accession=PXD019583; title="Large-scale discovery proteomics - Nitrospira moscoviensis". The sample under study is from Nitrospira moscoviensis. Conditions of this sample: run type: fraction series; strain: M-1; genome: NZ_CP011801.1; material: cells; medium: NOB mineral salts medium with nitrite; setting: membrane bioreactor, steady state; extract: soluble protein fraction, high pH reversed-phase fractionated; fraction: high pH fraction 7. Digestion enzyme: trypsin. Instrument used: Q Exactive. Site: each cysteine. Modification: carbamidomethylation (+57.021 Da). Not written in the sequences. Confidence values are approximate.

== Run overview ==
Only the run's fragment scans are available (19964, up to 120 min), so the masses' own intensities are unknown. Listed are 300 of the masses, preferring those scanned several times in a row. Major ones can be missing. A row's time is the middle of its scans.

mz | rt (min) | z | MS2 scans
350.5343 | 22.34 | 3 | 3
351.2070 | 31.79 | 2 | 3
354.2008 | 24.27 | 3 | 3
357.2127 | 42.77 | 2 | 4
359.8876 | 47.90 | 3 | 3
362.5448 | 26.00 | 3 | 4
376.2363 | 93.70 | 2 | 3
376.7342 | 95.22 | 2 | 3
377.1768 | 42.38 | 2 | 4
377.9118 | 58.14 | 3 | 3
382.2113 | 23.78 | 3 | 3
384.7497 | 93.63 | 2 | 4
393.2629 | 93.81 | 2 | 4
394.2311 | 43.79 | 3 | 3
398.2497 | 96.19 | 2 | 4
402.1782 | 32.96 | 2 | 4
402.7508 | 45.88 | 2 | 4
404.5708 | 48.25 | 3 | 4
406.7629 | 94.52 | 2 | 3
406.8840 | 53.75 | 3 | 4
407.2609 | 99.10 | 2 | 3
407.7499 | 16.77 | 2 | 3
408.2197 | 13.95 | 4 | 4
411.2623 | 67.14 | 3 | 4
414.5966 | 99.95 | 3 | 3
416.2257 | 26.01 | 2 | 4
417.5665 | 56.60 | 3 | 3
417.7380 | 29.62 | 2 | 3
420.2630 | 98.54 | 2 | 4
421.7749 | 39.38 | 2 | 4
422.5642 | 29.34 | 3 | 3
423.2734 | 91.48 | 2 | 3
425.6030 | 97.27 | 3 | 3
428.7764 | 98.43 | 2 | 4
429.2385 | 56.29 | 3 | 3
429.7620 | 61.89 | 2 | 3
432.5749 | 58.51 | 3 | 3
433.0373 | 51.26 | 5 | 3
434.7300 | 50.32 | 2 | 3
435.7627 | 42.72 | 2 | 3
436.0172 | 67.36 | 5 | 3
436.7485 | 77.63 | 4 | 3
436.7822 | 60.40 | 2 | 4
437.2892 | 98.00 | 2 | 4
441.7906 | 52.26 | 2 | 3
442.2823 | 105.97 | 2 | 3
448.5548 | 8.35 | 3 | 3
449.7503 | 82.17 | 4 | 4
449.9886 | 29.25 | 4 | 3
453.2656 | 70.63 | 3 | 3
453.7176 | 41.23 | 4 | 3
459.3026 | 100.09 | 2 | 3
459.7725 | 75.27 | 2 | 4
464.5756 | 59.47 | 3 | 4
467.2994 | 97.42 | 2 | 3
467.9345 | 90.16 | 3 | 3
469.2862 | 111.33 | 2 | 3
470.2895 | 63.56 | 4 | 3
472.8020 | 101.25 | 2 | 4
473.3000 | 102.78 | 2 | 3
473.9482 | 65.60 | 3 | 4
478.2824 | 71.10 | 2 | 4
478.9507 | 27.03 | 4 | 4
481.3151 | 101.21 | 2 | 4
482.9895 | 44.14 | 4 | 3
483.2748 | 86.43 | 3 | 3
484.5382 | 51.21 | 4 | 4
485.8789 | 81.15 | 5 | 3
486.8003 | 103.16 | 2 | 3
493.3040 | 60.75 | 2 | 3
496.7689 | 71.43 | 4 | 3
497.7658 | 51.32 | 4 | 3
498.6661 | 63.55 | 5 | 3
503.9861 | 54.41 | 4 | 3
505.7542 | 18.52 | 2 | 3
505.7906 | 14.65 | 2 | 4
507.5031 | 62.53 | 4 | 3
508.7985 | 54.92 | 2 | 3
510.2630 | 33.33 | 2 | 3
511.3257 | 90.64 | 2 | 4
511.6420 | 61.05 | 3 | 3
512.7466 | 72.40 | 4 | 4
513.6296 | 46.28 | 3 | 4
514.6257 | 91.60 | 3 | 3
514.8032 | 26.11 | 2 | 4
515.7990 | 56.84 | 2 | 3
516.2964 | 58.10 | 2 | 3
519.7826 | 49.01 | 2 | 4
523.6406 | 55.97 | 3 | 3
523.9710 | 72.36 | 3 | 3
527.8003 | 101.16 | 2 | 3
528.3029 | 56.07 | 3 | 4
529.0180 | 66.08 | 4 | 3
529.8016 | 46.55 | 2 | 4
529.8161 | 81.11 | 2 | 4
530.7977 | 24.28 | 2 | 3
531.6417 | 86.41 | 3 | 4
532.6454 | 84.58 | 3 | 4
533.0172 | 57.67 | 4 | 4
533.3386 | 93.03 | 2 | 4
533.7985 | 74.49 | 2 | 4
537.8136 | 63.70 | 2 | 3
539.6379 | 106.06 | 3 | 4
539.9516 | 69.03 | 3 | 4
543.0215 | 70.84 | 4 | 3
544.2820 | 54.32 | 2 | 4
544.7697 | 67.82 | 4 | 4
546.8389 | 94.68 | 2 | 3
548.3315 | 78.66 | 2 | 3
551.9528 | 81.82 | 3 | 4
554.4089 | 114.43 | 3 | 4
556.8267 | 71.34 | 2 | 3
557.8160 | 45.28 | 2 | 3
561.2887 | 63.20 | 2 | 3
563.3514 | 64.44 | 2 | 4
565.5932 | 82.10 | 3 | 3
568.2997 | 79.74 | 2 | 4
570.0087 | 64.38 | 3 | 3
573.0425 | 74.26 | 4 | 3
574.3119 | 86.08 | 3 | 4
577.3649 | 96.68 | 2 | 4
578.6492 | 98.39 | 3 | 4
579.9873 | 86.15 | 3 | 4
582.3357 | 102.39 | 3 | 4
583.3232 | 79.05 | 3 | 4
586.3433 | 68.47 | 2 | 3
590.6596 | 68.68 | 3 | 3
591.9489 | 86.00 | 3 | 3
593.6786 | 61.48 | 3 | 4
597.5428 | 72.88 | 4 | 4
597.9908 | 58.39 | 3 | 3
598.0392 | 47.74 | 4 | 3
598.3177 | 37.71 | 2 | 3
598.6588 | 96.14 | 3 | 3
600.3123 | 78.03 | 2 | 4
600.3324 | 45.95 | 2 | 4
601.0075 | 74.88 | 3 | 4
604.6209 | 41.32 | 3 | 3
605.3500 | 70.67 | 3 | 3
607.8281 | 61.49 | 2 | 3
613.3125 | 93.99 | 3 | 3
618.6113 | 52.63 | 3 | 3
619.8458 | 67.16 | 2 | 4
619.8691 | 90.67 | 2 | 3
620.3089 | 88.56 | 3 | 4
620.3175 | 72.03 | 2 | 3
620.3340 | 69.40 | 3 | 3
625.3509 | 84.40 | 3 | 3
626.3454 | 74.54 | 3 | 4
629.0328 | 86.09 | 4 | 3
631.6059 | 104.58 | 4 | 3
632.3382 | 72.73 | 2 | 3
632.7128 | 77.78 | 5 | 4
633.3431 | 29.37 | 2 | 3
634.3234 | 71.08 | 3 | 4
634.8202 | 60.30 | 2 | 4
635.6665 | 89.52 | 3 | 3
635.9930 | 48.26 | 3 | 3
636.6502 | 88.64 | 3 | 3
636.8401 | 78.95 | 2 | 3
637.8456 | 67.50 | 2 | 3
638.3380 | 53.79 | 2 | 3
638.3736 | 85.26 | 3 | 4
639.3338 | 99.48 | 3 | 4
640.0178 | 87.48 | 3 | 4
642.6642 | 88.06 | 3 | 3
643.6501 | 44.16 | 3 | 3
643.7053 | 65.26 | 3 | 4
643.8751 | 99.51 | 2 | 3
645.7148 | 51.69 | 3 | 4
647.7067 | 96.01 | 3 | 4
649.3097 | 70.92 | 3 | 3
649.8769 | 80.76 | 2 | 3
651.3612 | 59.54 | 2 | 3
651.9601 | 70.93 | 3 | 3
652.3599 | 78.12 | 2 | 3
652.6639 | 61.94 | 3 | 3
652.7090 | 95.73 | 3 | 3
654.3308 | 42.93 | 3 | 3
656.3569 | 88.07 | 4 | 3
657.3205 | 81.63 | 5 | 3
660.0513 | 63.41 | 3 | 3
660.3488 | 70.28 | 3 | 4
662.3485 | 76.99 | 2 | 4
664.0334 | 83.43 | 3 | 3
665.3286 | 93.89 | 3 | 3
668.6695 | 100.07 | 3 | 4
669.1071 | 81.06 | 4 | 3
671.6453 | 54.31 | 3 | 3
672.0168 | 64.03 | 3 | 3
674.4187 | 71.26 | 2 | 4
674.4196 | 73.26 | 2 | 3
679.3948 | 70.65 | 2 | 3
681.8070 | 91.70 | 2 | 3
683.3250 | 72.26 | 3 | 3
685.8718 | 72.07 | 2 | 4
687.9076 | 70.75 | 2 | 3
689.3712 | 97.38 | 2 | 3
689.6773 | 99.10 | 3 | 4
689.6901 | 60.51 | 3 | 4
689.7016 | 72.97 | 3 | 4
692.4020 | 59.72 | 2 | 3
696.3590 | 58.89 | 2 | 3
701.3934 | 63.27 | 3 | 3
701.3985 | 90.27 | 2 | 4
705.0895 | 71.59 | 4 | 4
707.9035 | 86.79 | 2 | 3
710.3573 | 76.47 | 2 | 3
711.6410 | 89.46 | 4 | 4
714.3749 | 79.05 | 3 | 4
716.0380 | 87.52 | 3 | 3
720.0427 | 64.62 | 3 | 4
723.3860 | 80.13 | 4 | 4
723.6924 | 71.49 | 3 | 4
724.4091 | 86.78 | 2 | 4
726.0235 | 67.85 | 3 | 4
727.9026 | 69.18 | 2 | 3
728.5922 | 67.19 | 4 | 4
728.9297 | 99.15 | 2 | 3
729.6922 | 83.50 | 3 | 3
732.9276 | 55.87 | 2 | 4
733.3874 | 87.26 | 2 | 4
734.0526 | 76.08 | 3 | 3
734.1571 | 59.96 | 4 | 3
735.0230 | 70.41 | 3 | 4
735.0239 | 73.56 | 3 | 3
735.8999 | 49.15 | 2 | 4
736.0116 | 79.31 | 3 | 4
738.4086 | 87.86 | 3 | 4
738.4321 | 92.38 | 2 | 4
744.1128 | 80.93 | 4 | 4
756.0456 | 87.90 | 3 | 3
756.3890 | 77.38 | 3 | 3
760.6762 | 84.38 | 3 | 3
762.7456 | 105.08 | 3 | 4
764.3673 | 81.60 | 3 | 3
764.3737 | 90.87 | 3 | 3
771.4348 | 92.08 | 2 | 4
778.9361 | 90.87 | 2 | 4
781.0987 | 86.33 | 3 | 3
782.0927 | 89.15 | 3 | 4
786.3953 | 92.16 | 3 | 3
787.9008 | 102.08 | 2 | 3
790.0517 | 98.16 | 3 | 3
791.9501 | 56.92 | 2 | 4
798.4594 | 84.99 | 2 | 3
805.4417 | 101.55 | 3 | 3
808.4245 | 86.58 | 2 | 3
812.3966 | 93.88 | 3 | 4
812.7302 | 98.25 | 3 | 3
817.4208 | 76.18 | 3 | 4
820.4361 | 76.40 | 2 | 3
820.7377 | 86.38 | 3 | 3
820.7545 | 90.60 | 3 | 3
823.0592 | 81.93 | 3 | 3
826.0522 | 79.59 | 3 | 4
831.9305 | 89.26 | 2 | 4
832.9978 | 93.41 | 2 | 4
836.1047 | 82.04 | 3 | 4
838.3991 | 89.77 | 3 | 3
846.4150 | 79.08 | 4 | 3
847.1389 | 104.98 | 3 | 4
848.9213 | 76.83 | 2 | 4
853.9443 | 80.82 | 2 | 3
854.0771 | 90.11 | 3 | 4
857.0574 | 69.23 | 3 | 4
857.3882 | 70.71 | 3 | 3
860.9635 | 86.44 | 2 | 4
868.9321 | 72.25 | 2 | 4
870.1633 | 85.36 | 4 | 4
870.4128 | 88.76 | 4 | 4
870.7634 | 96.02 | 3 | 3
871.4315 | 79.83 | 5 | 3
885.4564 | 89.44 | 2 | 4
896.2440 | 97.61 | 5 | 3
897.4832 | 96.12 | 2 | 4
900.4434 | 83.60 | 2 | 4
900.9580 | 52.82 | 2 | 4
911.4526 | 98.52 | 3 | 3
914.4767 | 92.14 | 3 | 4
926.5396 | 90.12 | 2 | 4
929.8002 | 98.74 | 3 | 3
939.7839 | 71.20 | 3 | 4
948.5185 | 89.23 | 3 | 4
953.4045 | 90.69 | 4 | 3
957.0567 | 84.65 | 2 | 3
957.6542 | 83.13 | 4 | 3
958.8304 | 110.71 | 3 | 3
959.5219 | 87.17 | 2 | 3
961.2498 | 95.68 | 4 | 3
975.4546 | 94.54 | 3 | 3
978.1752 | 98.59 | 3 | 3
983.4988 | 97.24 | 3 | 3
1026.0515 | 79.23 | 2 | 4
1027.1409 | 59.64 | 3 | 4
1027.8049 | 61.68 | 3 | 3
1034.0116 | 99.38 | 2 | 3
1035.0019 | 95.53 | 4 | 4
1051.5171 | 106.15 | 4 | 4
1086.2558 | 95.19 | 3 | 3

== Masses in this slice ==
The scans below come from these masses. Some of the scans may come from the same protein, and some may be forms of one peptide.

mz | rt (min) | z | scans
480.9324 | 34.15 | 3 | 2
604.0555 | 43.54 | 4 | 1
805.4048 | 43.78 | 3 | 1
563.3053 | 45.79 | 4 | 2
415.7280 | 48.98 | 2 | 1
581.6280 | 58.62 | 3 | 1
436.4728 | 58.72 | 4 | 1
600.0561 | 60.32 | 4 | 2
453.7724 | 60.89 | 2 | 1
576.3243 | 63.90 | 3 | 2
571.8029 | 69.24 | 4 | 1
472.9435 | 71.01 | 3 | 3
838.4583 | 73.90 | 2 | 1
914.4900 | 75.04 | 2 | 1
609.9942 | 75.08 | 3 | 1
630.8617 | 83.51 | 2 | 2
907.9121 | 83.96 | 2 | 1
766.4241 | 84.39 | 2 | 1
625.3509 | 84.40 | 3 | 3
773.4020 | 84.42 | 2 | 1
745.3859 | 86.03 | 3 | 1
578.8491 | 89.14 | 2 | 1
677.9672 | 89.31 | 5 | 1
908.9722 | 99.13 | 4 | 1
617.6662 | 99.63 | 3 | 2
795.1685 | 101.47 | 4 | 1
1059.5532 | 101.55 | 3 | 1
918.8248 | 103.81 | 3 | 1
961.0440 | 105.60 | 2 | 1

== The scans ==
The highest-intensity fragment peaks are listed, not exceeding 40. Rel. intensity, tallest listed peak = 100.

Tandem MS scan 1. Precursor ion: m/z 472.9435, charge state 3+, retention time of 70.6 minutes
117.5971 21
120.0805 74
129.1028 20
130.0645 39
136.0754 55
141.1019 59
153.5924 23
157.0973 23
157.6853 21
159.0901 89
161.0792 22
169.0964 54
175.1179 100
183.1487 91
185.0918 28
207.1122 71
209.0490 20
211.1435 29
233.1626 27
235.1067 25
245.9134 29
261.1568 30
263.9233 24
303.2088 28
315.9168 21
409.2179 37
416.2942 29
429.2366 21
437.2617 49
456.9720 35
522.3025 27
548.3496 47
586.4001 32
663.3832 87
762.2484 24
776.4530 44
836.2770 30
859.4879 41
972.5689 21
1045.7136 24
Proposed sequence: LPSFLSDAGILKR - 99%
Identified fragments: 120.08: Imm-F; 175.12: y1; 183.15: a2; 211.14: b2; 303.21: y2; 416.29: y3; 586.40: y5; 859.49: y8; 972.57: y9

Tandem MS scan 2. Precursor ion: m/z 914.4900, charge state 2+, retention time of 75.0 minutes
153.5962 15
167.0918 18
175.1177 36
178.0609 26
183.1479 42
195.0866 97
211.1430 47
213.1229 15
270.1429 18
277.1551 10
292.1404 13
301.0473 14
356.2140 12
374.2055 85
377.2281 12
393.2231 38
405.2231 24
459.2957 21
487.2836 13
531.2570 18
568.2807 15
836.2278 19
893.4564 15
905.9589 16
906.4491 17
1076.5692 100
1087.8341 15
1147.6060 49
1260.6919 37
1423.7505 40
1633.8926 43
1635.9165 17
Proposed sequence: GHPIYIAPSILSADFAR - 99%
Identified fragments: 167.09: a2; 175.12: y1; 183.15: internal-PI-CO; 195.09: b2; 211.14: internal-PI; 277.16: internal-IY; 292.14: b3; 374.21: internal-PIY; 377.23: a4; 393.22: y3; 405.22: b4; 568.28: b5; 1076.57: y10; 1147.61: y11; 1260.69: y12; 1423.75: y13; 1633.89: y15

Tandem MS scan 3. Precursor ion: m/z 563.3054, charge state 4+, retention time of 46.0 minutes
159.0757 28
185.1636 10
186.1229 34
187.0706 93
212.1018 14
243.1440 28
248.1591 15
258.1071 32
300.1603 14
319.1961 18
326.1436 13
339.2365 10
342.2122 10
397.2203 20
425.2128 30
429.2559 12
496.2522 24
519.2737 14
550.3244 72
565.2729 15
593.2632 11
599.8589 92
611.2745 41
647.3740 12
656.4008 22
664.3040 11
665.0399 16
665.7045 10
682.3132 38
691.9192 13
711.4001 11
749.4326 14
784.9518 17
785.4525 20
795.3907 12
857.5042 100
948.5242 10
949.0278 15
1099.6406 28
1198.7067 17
Proposed sequence: no reliable match

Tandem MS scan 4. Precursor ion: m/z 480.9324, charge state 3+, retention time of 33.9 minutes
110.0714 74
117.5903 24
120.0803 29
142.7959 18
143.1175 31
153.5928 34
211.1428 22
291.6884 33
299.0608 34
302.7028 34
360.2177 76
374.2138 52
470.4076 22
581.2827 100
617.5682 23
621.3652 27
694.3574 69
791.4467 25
Proposed sequence: DRKPIHLFCVR - 60% or anything else - 40%
Identified fragments: 110.07: Imm-H; 120.08: Imm-F; 211.14: internal-PI; 374.21: b6++; 581.28: y4; 694.36: y5

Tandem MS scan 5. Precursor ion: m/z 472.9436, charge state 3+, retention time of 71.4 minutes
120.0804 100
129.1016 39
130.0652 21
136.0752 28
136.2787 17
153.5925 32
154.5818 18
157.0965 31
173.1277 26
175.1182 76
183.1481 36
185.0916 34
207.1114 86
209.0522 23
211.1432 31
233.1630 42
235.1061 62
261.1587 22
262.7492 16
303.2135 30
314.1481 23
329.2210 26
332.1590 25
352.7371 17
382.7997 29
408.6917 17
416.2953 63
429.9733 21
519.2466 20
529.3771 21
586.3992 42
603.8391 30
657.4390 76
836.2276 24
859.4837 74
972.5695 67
Same precursor as scan 1. The peaks in common include scan 1's b2, y1, y2, y3, y5, y8 and y9.
Proposed sequence: LPSFLSDAGILKR - 99%
Identified fragments: 120.08: Imm-F; 157.10: internal-PS-CO; 175.12: y1; 183.15: a2; 185.09: internal-PS; 207.11: internal-SF-CO; 211.14: b2; 233.16: internal-FL-CO; 235.11: internal-SF; 261.16: internal-FL; 303.21: y2; 314.15: internal-PSF-H2O; 329.22: y6++; 332.16: internal-PSF; 416.30: y3; 529.38: y4; 586.40: y5; 603.84: y11++; 657.44: y6; 859.48: y8; 972.57: y9

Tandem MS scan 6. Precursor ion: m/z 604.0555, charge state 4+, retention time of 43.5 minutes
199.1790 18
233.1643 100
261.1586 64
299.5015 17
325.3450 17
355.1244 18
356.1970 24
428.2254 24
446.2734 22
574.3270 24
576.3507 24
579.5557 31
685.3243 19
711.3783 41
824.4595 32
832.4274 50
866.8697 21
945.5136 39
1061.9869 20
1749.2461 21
Proposed sequence: AQRPSTCNAM[Oxidation]ETLLIHQSIAR - 90%
Identified fragments: 356.20: b3; 446.27: y4; 574.33: y5; 576.35: y10++; 711.38: y6; 824.46: y7

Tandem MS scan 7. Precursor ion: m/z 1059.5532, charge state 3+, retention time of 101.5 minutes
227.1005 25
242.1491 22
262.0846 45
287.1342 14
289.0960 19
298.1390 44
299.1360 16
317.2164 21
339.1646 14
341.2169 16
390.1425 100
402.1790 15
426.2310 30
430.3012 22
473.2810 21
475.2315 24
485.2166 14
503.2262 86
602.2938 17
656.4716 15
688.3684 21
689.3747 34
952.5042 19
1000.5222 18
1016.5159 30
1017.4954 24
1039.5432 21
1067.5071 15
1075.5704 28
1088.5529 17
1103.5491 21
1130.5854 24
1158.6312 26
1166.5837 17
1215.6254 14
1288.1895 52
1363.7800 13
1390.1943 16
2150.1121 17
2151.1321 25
Proposed sequence: TCQLVPEAKPATEQDYGKEFLDLILAVK - 90%
Identified fragments: 227.10: internal-PE; 242.15: internal-QL; 262.08: b2; 289.10: internal-CQ; 298.14: internal-PEA; 317.22: y3; 341.22: internal-QLV; 390.14: b3; 402.18: internal-CQL; 426.23: internal-PEAK; 430.30: y4; 475.23: a4; 485.22: b4-H2O; 503.23: b4; 602.29: b5; 656.47: y6; 1075.57: y19++; 1288.19: y23++; 2150.11: y19; 2151.13: y19 M+1

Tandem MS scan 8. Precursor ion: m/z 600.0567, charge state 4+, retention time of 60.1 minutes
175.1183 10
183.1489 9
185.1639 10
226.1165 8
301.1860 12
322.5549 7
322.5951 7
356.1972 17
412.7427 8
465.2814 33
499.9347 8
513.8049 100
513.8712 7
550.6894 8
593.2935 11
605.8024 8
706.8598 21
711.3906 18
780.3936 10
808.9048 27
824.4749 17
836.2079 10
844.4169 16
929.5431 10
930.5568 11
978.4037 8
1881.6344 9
Relative to scan 6, this peptide measures about 16.00 Da lighter. Recurring here: scan 6's b3, y6 and y7.
Proposed sequence: AQRPSTCNAMETLLIHQSIAR - 60% or anything else - 40%
Identified fragments: 175.12: y1; 356.20: b3; 412.74: y7++; 711.39: y6; 824.47: y7

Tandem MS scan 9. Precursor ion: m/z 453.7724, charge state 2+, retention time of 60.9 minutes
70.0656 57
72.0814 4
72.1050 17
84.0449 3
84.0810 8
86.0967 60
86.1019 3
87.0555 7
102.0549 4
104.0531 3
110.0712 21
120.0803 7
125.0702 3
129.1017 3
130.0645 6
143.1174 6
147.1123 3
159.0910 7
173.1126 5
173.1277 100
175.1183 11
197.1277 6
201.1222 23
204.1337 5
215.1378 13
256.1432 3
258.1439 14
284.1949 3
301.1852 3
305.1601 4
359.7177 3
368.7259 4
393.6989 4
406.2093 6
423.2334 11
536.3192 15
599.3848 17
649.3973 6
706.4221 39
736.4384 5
Proposed sequence: SLGLITFR - 99%
Identified fragments: 86.10: Imm-L/I; 120.08: Imm-F; 173.13: a2; 175.12: y1; 197.13: internal-IT-H2O; 201.12: b2; 215.14: internal-IT; 258.14: b3; 284.19: internal-LGL; 305.16: y2-NH3; 406.21: y3-NH3; 423.23: y3; 536.32: y4; 649.40: y5; 706.42: y6

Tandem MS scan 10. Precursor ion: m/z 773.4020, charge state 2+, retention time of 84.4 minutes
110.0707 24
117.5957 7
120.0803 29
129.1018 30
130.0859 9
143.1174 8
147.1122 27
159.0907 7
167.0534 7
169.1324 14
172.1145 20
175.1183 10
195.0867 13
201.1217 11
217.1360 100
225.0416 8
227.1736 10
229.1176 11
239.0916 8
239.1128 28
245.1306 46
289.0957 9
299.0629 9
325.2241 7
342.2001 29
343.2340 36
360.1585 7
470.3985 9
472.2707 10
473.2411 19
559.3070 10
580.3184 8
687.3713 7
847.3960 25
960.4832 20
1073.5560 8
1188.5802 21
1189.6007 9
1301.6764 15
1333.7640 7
Proposed sequence: MLLDLLCQSEPVK - 99%
Identified fragments: 129.10: y1-H2O; 130.09: y1-NH3; 147.11: y1; 201.12: internal-LD-CO; 217.14: a2; 227.17: internal-LL; 229.12: internal-LD; 245.13: b2; 289.10: internal-CQ; 325.22: y3-H2O; 342.20: internal-LLD; 343.23: y3; 472.27: y4; 473.24: b4; 559.31: y5; 687.37: y6; 847.40: y7; 960.48: y8; 1073.56: y9; 1188.58: y10; 1301.68: y11

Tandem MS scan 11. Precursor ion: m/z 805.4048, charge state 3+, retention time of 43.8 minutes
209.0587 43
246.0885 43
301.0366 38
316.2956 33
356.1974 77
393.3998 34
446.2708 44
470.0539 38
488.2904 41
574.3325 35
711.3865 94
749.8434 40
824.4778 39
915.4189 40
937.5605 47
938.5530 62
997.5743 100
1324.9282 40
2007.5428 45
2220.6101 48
Proposed sequence: AQRPSTCNAM[Oxidation]ETLLIHQSIAR with an M+1 precursor - 90%
Identified fragments: 356.20: b3; 446.27: y4; 574.33: y5; 711.39: y6; 824.48: y7; 915.42: b8; 937.56: y8

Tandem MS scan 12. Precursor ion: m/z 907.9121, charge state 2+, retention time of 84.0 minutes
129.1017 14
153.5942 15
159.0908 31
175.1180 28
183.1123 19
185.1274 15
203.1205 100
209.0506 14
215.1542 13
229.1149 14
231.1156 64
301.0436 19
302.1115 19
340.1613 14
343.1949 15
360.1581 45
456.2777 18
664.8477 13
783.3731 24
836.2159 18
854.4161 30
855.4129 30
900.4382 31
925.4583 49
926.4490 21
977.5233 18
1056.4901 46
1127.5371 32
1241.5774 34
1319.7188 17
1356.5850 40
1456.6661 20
Proposed sequence: MVEVDNAMAATFSCLR - 99%
Identified fragments: 175.12: y1; 203.12: a2; 231.12: b2; 360.16: b3; 783.37: y6; 854.42: y7; 855.41: y7 M+1; 925.46: y8; 1056.49: y9; 1127.54: y10; 1241.58: y11; 1356.59: y12

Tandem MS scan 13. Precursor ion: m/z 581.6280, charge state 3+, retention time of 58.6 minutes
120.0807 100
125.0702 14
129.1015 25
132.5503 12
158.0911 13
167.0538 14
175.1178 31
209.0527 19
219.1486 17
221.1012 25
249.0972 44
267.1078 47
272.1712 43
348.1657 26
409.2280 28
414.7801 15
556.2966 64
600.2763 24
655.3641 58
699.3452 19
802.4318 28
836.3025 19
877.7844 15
Proposed sequence: EHVSFVNQFVFHPR - 99%
Identified fragments: 120.08: Imm-F; 158.09: y1-NH3; 175.12: y1; 249.10: b2-H2O; 267.11: b2; 272.17: y2; 348.17: b3-H2O; 409.23: y3; 556.30: y4; 600.28: b5; 655.36: y5; 699.35: b6; 802.43: y6

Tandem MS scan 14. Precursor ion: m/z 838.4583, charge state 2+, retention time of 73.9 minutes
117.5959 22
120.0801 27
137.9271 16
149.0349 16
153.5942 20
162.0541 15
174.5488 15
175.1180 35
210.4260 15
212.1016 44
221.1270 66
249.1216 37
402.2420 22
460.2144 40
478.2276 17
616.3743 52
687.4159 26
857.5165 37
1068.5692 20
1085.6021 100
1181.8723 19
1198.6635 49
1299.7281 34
Proposed sequence: TFQTINNGLATLNIR - 99%
Identified fragments: 120.08: Imm-F; 175.12: y1; 221.13: a2; 249.12: b2; 402.24: y3; 460.21: b4-H2O; 478.23: b4; 616.37: y5; 687.42: y6; 857.52: y8; 1068.57: y10-NH3; 1085.60: y10; 1299.73: y12

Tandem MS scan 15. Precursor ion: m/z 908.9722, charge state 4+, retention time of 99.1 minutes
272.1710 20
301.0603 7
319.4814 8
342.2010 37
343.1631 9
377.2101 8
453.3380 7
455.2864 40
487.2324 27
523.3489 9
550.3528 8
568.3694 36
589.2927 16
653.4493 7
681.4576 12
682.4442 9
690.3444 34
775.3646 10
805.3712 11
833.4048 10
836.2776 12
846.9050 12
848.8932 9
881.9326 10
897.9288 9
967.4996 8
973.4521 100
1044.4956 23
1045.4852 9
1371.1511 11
Proposed sequence: unidentified

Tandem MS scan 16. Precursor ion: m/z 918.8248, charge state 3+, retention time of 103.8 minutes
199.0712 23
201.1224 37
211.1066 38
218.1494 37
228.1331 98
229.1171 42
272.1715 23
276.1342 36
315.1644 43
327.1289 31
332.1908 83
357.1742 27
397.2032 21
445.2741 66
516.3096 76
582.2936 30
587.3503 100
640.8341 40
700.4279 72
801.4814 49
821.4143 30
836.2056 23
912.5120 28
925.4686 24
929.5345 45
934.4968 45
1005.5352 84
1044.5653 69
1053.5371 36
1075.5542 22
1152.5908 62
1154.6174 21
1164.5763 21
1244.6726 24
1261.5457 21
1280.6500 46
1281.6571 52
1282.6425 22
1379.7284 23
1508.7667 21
Proposed sequence: VQEDLVHLAFQVESLDQTIAALNAK with an M+2 precursor - 99%
Identified fragments: 201.12: y2-NH3; 211.11: b2-NH3; 218.15: y2; 228.13: b2; 229.12: internal-DL; 276.13: internal-FQ; 315.16: y3-NH3; 332.19: y3; 357.17: b3; 445.27: y4; 516.31: y5; 587.35: y6; 640.83: b11++; 700.43: y7; 801.48: y8; 821.41: b7; 912.51: y9-NH3; 929.53: y9; 934.50: b8; 1005.54: b9; 1044.57: y10; 1152.59: b10; 1244.67: y12; 1280.65: b11; 1281.66: b11 M+1; 1379.73: b12; 1508.77: b13

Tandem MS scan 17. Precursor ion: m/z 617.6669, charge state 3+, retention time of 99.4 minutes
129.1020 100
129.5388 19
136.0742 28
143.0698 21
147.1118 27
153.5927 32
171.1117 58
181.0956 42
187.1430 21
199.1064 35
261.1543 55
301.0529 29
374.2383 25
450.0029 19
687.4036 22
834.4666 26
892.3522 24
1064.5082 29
Proposed sequence: PTISIFKDDFEALLGGK - 90%
Identified fragments: 129.10: y1-H2O; 147.11: y1; 171.11: a2; 181.10: b2-H2O; 199.11: b2; 261.15: y3; 374.24: y4; 687.40: y7; 834.47: y8

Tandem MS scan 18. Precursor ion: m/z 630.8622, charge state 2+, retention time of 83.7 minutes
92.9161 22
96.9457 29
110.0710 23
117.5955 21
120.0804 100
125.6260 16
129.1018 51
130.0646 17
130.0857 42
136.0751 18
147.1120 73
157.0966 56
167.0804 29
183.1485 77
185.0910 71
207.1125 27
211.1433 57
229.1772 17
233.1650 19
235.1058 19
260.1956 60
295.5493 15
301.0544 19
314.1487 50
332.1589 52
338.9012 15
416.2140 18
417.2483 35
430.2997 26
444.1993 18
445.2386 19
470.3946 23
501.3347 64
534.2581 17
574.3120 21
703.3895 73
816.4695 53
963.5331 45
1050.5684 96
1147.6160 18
Against scan 1, this peptide measures about 156.10 Da lighter. The peaks in common include scan 1's b2. Moved by the same mass: scan 1's y2 to 147.11 (y1 here), y3 to 260.20 (y2 here), y5 to 430.30 (y4 here), y8 to 703.39 (y7 here), y9 to 816.47 (y8 here).
Proposed sequence: LPSFLSDAGILK - 99%
Identified fragments: 120.08: Imm-F; 129.10: y1-H2O; 130.09: y1-NH3; 147.11: y1; 157.10: internal-PS-CO; 167.08: internal-PS-H2O; 183.15: a2; 185.09: internal-PS; 211.14: b2; 235.11: internal-SF; 260.20: y2; 314.15: internal-PSF-H2O; 332.16: internal-PSF; 430.30: y4; 445.24: b4; 501.33: y5; 574.31: y11++; 703.39: y7; 816.47: y8; 963.53: y9; 1050.57: y10; 1147.62: y11

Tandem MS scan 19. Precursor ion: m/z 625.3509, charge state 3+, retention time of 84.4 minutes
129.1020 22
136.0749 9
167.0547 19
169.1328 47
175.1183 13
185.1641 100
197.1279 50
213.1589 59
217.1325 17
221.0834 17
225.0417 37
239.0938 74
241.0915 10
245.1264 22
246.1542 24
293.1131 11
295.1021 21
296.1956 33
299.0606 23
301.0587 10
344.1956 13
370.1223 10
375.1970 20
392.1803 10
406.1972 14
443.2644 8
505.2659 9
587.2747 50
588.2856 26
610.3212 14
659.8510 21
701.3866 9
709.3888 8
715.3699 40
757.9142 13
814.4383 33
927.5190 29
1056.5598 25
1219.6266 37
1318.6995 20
Proposed sequence: IVFPVVYELVKPDEAR - 99%
Identified fragments: 136.07: Imm-Y; 169.13: internal-PV-CO; 175.12: y1; 185.16: a2; 197.13: internal-PV; 213.16: b2; 217.13: internal-FP-CO; 245.13: internal-FP; 246.15: y2; 293.11: internal-YE; 296.20: internal-PVV; 344.20: internal-VFP; 375.20: y3; 392.18: internal-VYE; 406.20: internal-YEL; 443.26: internal-VFPV; 505.27: internal-VYEL; 587.27: y5; 610.32: y10++; 659.85: y11++; 701.39: internal-PVVYEL; 709.39: y12++; 715.37: y6; 757.91: y13++; 814.44: y7; 927.52: y8; 1056.56: y9; 1219.63: y10; 1318.70: y11

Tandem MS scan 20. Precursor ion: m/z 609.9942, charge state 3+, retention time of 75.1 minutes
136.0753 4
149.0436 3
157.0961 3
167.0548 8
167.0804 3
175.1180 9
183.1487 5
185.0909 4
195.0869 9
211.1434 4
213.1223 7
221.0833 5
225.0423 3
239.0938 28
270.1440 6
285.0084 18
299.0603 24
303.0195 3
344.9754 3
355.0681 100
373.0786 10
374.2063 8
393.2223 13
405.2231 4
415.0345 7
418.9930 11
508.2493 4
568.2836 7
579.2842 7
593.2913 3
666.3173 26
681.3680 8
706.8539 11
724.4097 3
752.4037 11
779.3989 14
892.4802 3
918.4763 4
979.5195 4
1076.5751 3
Same neutral mass as scan 2, in a different charge state and at about the same time. The peaks in common include scan 2's b2, b4, b5, y1, y3 and y10.
Proposed sequence: GHPIYIAPSILSADFAR - 99%
Identified fragments: 136.08: Imm-Y; 175.12: y1; 195.09: b2; 374.21: internal-PIY; 393.22: y3; 405.22: b4; 508.25: y4; 568.28: b5; 579.28: y5; 666.32: y6; 681.37: b6; 724.41: a7; 752.40: b7; 779.40: y7; 892.48: y8; 918.48: b9-H2O; 979.52: y9; 1076.58: y10

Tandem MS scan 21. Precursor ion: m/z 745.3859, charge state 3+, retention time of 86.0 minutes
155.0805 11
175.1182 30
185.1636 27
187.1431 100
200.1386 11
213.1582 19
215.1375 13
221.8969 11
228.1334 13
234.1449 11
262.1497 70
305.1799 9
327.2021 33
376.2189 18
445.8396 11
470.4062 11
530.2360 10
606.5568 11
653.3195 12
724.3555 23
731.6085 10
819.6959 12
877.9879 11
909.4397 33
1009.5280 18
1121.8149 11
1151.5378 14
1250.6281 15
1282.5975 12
Proposed sequence: IVNIASVVGVMGNAGQANYAASK - 90%
Identified fragments: 185.16: a2; 213.16: b2; 234.14: y2; 305.18: y3; 327.20: b3; 376.22: y4; 653.32: y6; 724.36: y7; 909.44: y9; 1151.54: y12; 1282.60: y13

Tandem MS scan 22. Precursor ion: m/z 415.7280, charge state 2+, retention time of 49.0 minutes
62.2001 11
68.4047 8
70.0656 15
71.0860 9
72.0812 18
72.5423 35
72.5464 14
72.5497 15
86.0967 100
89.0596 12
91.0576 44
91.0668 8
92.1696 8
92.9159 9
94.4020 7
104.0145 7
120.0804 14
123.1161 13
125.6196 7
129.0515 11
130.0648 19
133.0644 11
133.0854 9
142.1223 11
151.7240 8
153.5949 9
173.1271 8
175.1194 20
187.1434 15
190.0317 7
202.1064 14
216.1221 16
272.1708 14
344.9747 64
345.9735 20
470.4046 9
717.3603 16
Proposed sequence: ISWATPR - 85% or anything else - 15%
Identified fragments: 70.07: Imm-P; 86.10: Imm-L/I; 173.13: a2; 175.12: y1; 272.17: y2; 717.36: y6

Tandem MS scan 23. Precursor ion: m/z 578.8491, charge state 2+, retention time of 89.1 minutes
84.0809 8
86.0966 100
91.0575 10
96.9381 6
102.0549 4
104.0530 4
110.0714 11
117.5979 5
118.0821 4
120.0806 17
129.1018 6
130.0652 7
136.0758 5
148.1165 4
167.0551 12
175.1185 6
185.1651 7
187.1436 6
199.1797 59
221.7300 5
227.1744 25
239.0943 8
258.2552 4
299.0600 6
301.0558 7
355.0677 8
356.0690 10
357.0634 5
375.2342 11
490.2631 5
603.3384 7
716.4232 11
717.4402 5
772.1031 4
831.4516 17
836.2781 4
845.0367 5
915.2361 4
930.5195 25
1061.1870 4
Proposed sequence: LIVDLLDLSR - 99%
Identified fragments: 86.10: Imm-L/I; 175.12: y1; 199.18: a2; 227.17: b2; 375.23: y3; 490.26: y4; 603.34: y5; 716.42: y6; 831.45: y7; 930.52: y8

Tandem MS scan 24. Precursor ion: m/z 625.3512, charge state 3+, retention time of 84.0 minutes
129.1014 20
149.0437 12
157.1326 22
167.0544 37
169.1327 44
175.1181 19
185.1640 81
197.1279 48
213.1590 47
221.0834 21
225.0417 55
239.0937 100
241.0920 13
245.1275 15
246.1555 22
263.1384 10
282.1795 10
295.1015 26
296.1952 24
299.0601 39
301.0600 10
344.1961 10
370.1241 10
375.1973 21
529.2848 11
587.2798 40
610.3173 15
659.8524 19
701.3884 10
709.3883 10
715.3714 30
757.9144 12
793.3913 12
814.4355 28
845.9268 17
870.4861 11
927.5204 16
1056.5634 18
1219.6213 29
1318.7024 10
The same precursor as scan 19 and at about the same time. Shared peaks include that scan's y8, y9, y10, y10++, y11, y11++, y12++ and y13++.
Proposed sequence: IVFPVVYELVKPDEAR - 99%
Identified fragments: 169.13: internal-PV-CO; 175.12: y1; 185.16: a2; 197.13: internal-PV; 213.16: b2; 245.13: internal-FP; 246.16: y2; 263.14: internal-VY; 296.20: internal-PVV; 344.20: internal-VFP; 375.20: y3; 587.28: y5; 610.32: y10++; 659.85: y11++; 701.39: internal-PVVYEL; 709.39: y12++; 715.37: y6; 757.91: y13++; 814.44: y7; 927.52: y8; 1056.56: y9; 1219.62: y10; 1318.70: y11

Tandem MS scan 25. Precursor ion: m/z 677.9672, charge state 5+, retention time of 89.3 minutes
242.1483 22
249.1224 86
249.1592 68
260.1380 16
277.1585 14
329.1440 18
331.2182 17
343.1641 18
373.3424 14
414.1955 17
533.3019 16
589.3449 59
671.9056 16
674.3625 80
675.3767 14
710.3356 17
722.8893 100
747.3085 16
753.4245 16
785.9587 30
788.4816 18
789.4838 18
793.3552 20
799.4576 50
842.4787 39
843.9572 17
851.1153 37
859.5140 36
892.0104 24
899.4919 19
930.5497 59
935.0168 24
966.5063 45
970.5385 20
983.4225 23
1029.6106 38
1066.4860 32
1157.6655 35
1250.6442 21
Proposed sequence: unidentified

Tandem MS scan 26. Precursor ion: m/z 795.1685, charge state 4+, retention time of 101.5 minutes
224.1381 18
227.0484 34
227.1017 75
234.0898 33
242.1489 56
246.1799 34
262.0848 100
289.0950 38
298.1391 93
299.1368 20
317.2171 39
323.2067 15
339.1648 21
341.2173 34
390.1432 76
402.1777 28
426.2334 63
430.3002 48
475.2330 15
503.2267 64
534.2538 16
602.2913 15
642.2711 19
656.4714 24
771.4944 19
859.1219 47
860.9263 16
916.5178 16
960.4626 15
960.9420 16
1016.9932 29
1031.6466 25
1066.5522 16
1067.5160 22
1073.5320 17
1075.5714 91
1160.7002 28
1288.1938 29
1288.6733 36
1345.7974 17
Proposed sequence: TCQLVPEAKPATEQDYGKEFLDLILAVK with an M+1 precursor - 90%
Identified fragments: 227.10: internal-PE; 234.09: a2; 242.15: internal-QL; 246.18: y2; 262.08: b2; 289.10: internal-CQ; 298.14: internal-PEA; 317.22: y3; 341.22: internal-QLV; 390.14: b3; 402.18: internal-CQL; 426.23: internal-PEAK; 430.30: y4; 475.23: a4; 503.23: b4; 602.29: b5; 642.27: internal-PATEQD; 656.47: y6; 771.49: y7; 859.12: y23+++; 1031.65: y9; 1066.55: y19-H2O++; 1075.57: y19++; 1160.70: y10; 1288.19: y23++; 1345.80: y12

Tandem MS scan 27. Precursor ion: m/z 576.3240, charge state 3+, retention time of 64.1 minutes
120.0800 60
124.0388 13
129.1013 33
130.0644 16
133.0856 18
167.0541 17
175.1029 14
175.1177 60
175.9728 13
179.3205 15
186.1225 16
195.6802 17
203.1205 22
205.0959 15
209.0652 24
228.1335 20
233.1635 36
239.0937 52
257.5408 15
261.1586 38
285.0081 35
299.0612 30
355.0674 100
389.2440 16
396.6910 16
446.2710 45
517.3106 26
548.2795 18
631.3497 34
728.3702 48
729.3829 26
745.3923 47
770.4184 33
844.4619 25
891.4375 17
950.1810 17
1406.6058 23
Proposed sequence: AWGKVDILVNNAGITR - 99%
Identified fragments: 175.12: y1; 186.12: y3-H2O++; 446.27: y4; 517.31: y5; 631.35: y6; 728.37: y7-NH3; 745.39: y7; 770.42: b7; 844.46: y8

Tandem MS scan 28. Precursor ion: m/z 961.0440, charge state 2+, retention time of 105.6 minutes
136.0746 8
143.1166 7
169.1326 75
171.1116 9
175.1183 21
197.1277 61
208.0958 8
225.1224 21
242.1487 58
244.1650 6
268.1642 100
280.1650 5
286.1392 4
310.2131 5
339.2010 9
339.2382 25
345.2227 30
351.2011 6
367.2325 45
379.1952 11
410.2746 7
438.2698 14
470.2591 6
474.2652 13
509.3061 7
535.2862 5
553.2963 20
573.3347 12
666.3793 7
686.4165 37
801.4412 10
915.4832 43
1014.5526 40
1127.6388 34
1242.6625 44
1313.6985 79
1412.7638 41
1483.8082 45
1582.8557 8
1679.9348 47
Proposed sequence: LQPVAVADLVNDIVEGLR - 90%
Identified fragments: 143.12: internal-VA-CO; 169.13: internal-PV-CO; 171.11: internal-VA; 175.12: y1; 197.13: internal-PV; 225.12: b2-NH3; 242.15: b2; 268.16: internal-PVA; 286.14: internal-VAD; 339.20: b3; 345.22: y3; 367.23: internal-PVAV; 410.27: a4; 438.27: b4; 474.27: y4; 509.31: b5; 553.30: internal-PVAVAD; 573.33: y5; 686.42: y6; 801.44: y7; 915.48: y8; 1014.55: y9; 1127.64: y10; 1242.66: y11; 1313.70: y12; 1412.76: y13; 1483.81: y14; 1679.93: y16

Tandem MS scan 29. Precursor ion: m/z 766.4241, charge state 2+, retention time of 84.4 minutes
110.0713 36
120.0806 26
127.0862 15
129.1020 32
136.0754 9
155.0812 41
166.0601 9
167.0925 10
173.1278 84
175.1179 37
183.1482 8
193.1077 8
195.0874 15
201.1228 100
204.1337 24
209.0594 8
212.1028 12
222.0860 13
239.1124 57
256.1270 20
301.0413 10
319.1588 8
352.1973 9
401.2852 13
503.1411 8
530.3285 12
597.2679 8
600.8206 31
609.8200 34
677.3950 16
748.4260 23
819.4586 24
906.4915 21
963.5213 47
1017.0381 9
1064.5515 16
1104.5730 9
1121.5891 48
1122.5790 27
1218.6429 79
Proposed sequence: SLLPGTGSAAFELIR - 99%
Identified fragments: 120.08: Imm-F; 127.09: internal-PG-CO; 155.08: internal-PG; 173.13: a2; 175.12: y1; 201.12: b2; 256.13: internal-PGT; 401.29: y3; 530.33: y4; 600.82: y12-H2O++; 609.82: y12++; 677.40: y5; 748.43: y6; 906.49: y8; 963.52: y9; 1104.57: y11-NH3; 1121.59: y11; 1218.64: y12

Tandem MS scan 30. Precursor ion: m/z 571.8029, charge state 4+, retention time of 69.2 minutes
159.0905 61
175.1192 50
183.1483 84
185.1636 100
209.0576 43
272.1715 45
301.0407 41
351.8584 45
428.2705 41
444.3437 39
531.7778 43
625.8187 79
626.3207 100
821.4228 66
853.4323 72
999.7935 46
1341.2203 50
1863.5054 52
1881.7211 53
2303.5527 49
Proposed sequence: VLIDHGDAVISTCVLFDRPR with an M+1 precursor - 90%
Identified fragments: 175.12: y1; 185.16: a2; 272.17: y2; 428.27: y3; 531.78: y8++; 625.82: y10++; 626.32: y10++ M+1; 821.42: b8; 853.43: y15++

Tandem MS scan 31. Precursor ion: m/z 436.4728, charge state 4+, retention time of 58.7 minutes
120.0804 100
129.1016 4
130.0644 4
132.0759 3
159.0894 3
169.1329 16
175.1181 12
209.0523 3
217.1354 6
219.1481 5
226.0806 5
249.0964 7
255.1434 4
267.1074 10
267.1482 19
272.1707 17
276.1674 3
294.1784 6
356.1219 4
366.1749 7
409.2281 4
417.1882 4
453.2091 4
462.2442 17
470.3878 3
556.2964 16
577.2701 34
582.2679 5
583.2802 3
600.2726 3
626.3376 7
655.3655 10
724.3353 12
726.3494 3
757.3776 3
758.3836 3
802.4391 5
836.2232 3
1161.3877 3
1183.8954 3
The same neutral mass as scan 13, in a different charge state and at about the same time. The peaks in common include that scan's b2, b5, y1, y2, y3, y4, y5 and y6.
Proposed sequence: EHVSFVNQFVFHPR - 99%
Identified fragments: 120.08: Imm-F; 175.12: y1; 249.10: b2-H2O; 255.14: y2-NH3; 267.11: b2; 272.17: y2; 366.17: b3; 409.23: y3; 453.21: b4; 556.30: y4; 582.27: b5-H2O; 600.27: b5; 655.37: y5; 802.44: y6

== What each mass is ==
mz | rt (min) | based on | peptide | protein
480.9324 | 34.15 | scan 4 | DRKPIHLFCVR (uncertain) | Uncharacterized protein (A0A0K2GID2), if the peptide is right
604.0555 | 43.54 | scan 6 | AQRPSTCNAM[Oxidation]ETLLIHQSIAR | proA
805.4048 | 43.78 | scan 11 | AQRPSTCNAM[Oxidation]ETLLIHQSIAR with an M+1 precursor | proA
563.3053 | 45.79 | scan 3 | not assigned | -
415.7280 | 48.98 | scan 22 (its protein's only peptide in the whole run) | ISWATPR | HTH luxR-type domain-containing protein (A0A0K2GBB2) (rests on one peptide)
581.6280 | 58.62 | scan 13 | EHVSFVNQFVFHPR | BNR repeat protein (A0A0K2G7F3)
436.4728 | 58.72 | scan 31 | EHVSFVNQFVFHPR | BNR repeat protein (A0A0K2G7F3)
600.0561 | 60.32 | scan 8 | AQRPSTCNAMETLLIHQSIAR (uncertain) | proA, if the peptide is right
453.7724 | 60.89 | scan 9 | SLGLITFR | Outer membrane protein assembly factor BamA (A0A0K2GH52)
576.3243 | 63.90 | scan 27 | AWGKVDILVNNAGITR | fabG
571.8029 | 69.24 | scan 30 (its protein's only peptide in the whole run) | VLIDHGDAVISTCVLFDRPR with an M+1 precursor | Uncharacterized protein (A0A0K2GFL3) (rests on one peptide)
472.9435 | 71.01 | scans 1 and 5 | LPSFLSDAGILKR | Outer membrane protein assembly factor BamA (A0A0K2GH52)
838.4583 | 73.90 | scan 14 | TFQTINNGLATLNIR | BNR repeat protein (A0A0K2G7F3)
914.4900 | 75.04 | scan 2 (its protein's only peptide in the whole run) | GHPIYIAPSILSADFAR | cbbE (rests on one peptide)
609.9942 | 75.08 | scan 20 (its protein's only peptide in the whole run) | GHPIYIAPSILSADFAR | cbbE (rests on one peptide)
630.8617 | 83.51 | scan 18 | LPSFLSDAGILK | Outer membrane protein assembly factor BamA (A0A0K2GH52)
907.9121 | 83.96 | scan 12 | MVEVDNAMAATFSCLR | pheT
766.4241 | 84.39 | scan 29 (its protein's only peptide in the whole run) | SLLPGTGSAAFELIR | Uncharacterized protein (A0A0K2GFL3) (rests on one peptide)
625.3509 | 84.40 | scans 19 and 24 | IVFPVVYELVKPDEAR | pheT
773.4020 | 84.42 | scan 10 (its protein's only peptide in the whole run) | MLLDLLCQSEPVK | Glycosyl transferase family 1 domain-containing protein (A0A0K2GGE1) (rests on one peptide)
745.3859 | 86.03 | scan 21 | IVNIASVVGVMGNAGQANYAASK | fabG
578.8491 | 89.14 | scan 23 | LIVDLLDLSR | histidine kinase (A0A0K2GBF4)
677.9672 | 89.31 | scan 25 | not assigned | -
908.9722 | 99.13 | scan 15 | not assigned | -
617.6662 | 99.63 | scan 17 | PTISIFKDDFEALLGGK | pheT
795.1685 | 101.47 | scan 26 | TCQLVPEAKPATEQDYGKEFLDLILAVK with an M+1 precursor | proA
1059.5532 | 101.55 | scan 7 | TCQLVPEAKPATEQDYGKEFLDLILAVK | proA
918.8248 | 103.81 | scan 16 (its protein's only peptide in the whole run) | VQEDLVHLAFQVESLDQTIAALNAK with an M+2 precursor | Putative lactoylglutathione lyase (A0A0K2G7Q7) (rests on one peptide)
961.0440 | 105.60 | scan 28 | LQPVAVADLVNDIVEGLR | histidine kinase (A0A0K2GBF4)

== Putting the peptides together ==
- Scans 1, 5, 9 and 18: 3 peptides of Outer membrane protein assembly factor BamA (NITMOv2_3540, A0A0K2GH52). These scans cover residues 233-245 and 494-501 of its 780 residues.
- Scans 6, 7, 11 and 26: 2 peptides of Gamma-glutamyl phosphate reductase (proA, A0A0K2GFW8). These scans cover residues 271-291 and 314-341 of its 437 residues. Scan 8 may belong here too.
- Scans 12, 17, 19 and 24: 3 peptides of phenylalanine--tRNA ligase (pheT, A0A0K2G731). These scans cover residues 2-18, 154-169 and 421-436 of its 571 residues.
- Scans 13, 14 and 31: 2 peptides of BNR repeat protein (NITMOv2_0429, A0A0K2G7F3). These scans cover residues 119-132 and 293-307 of its 352 residues.
- Scans 21 and 27: 2 peptides of 3-oxoacyl-[acyl-carrier-protein] reductase (fabG, A0A0K2G836). These scans cover residues 79-94 and 136-158 of its 247 residues.
- Scans 23 and 28: 2 peptides of histidine kinase (NITMOv2_1865, A0A0K2GBF4). These scans cover residues 602-611 and 621-638 of its 779 residues.
- Scans 29 and 30: 2 peptides of Uncharacterized protein (NITMOv2_3356, A0A0K2GFL3). These scans cover residues 197-211 and 432-451 of its 593 residues.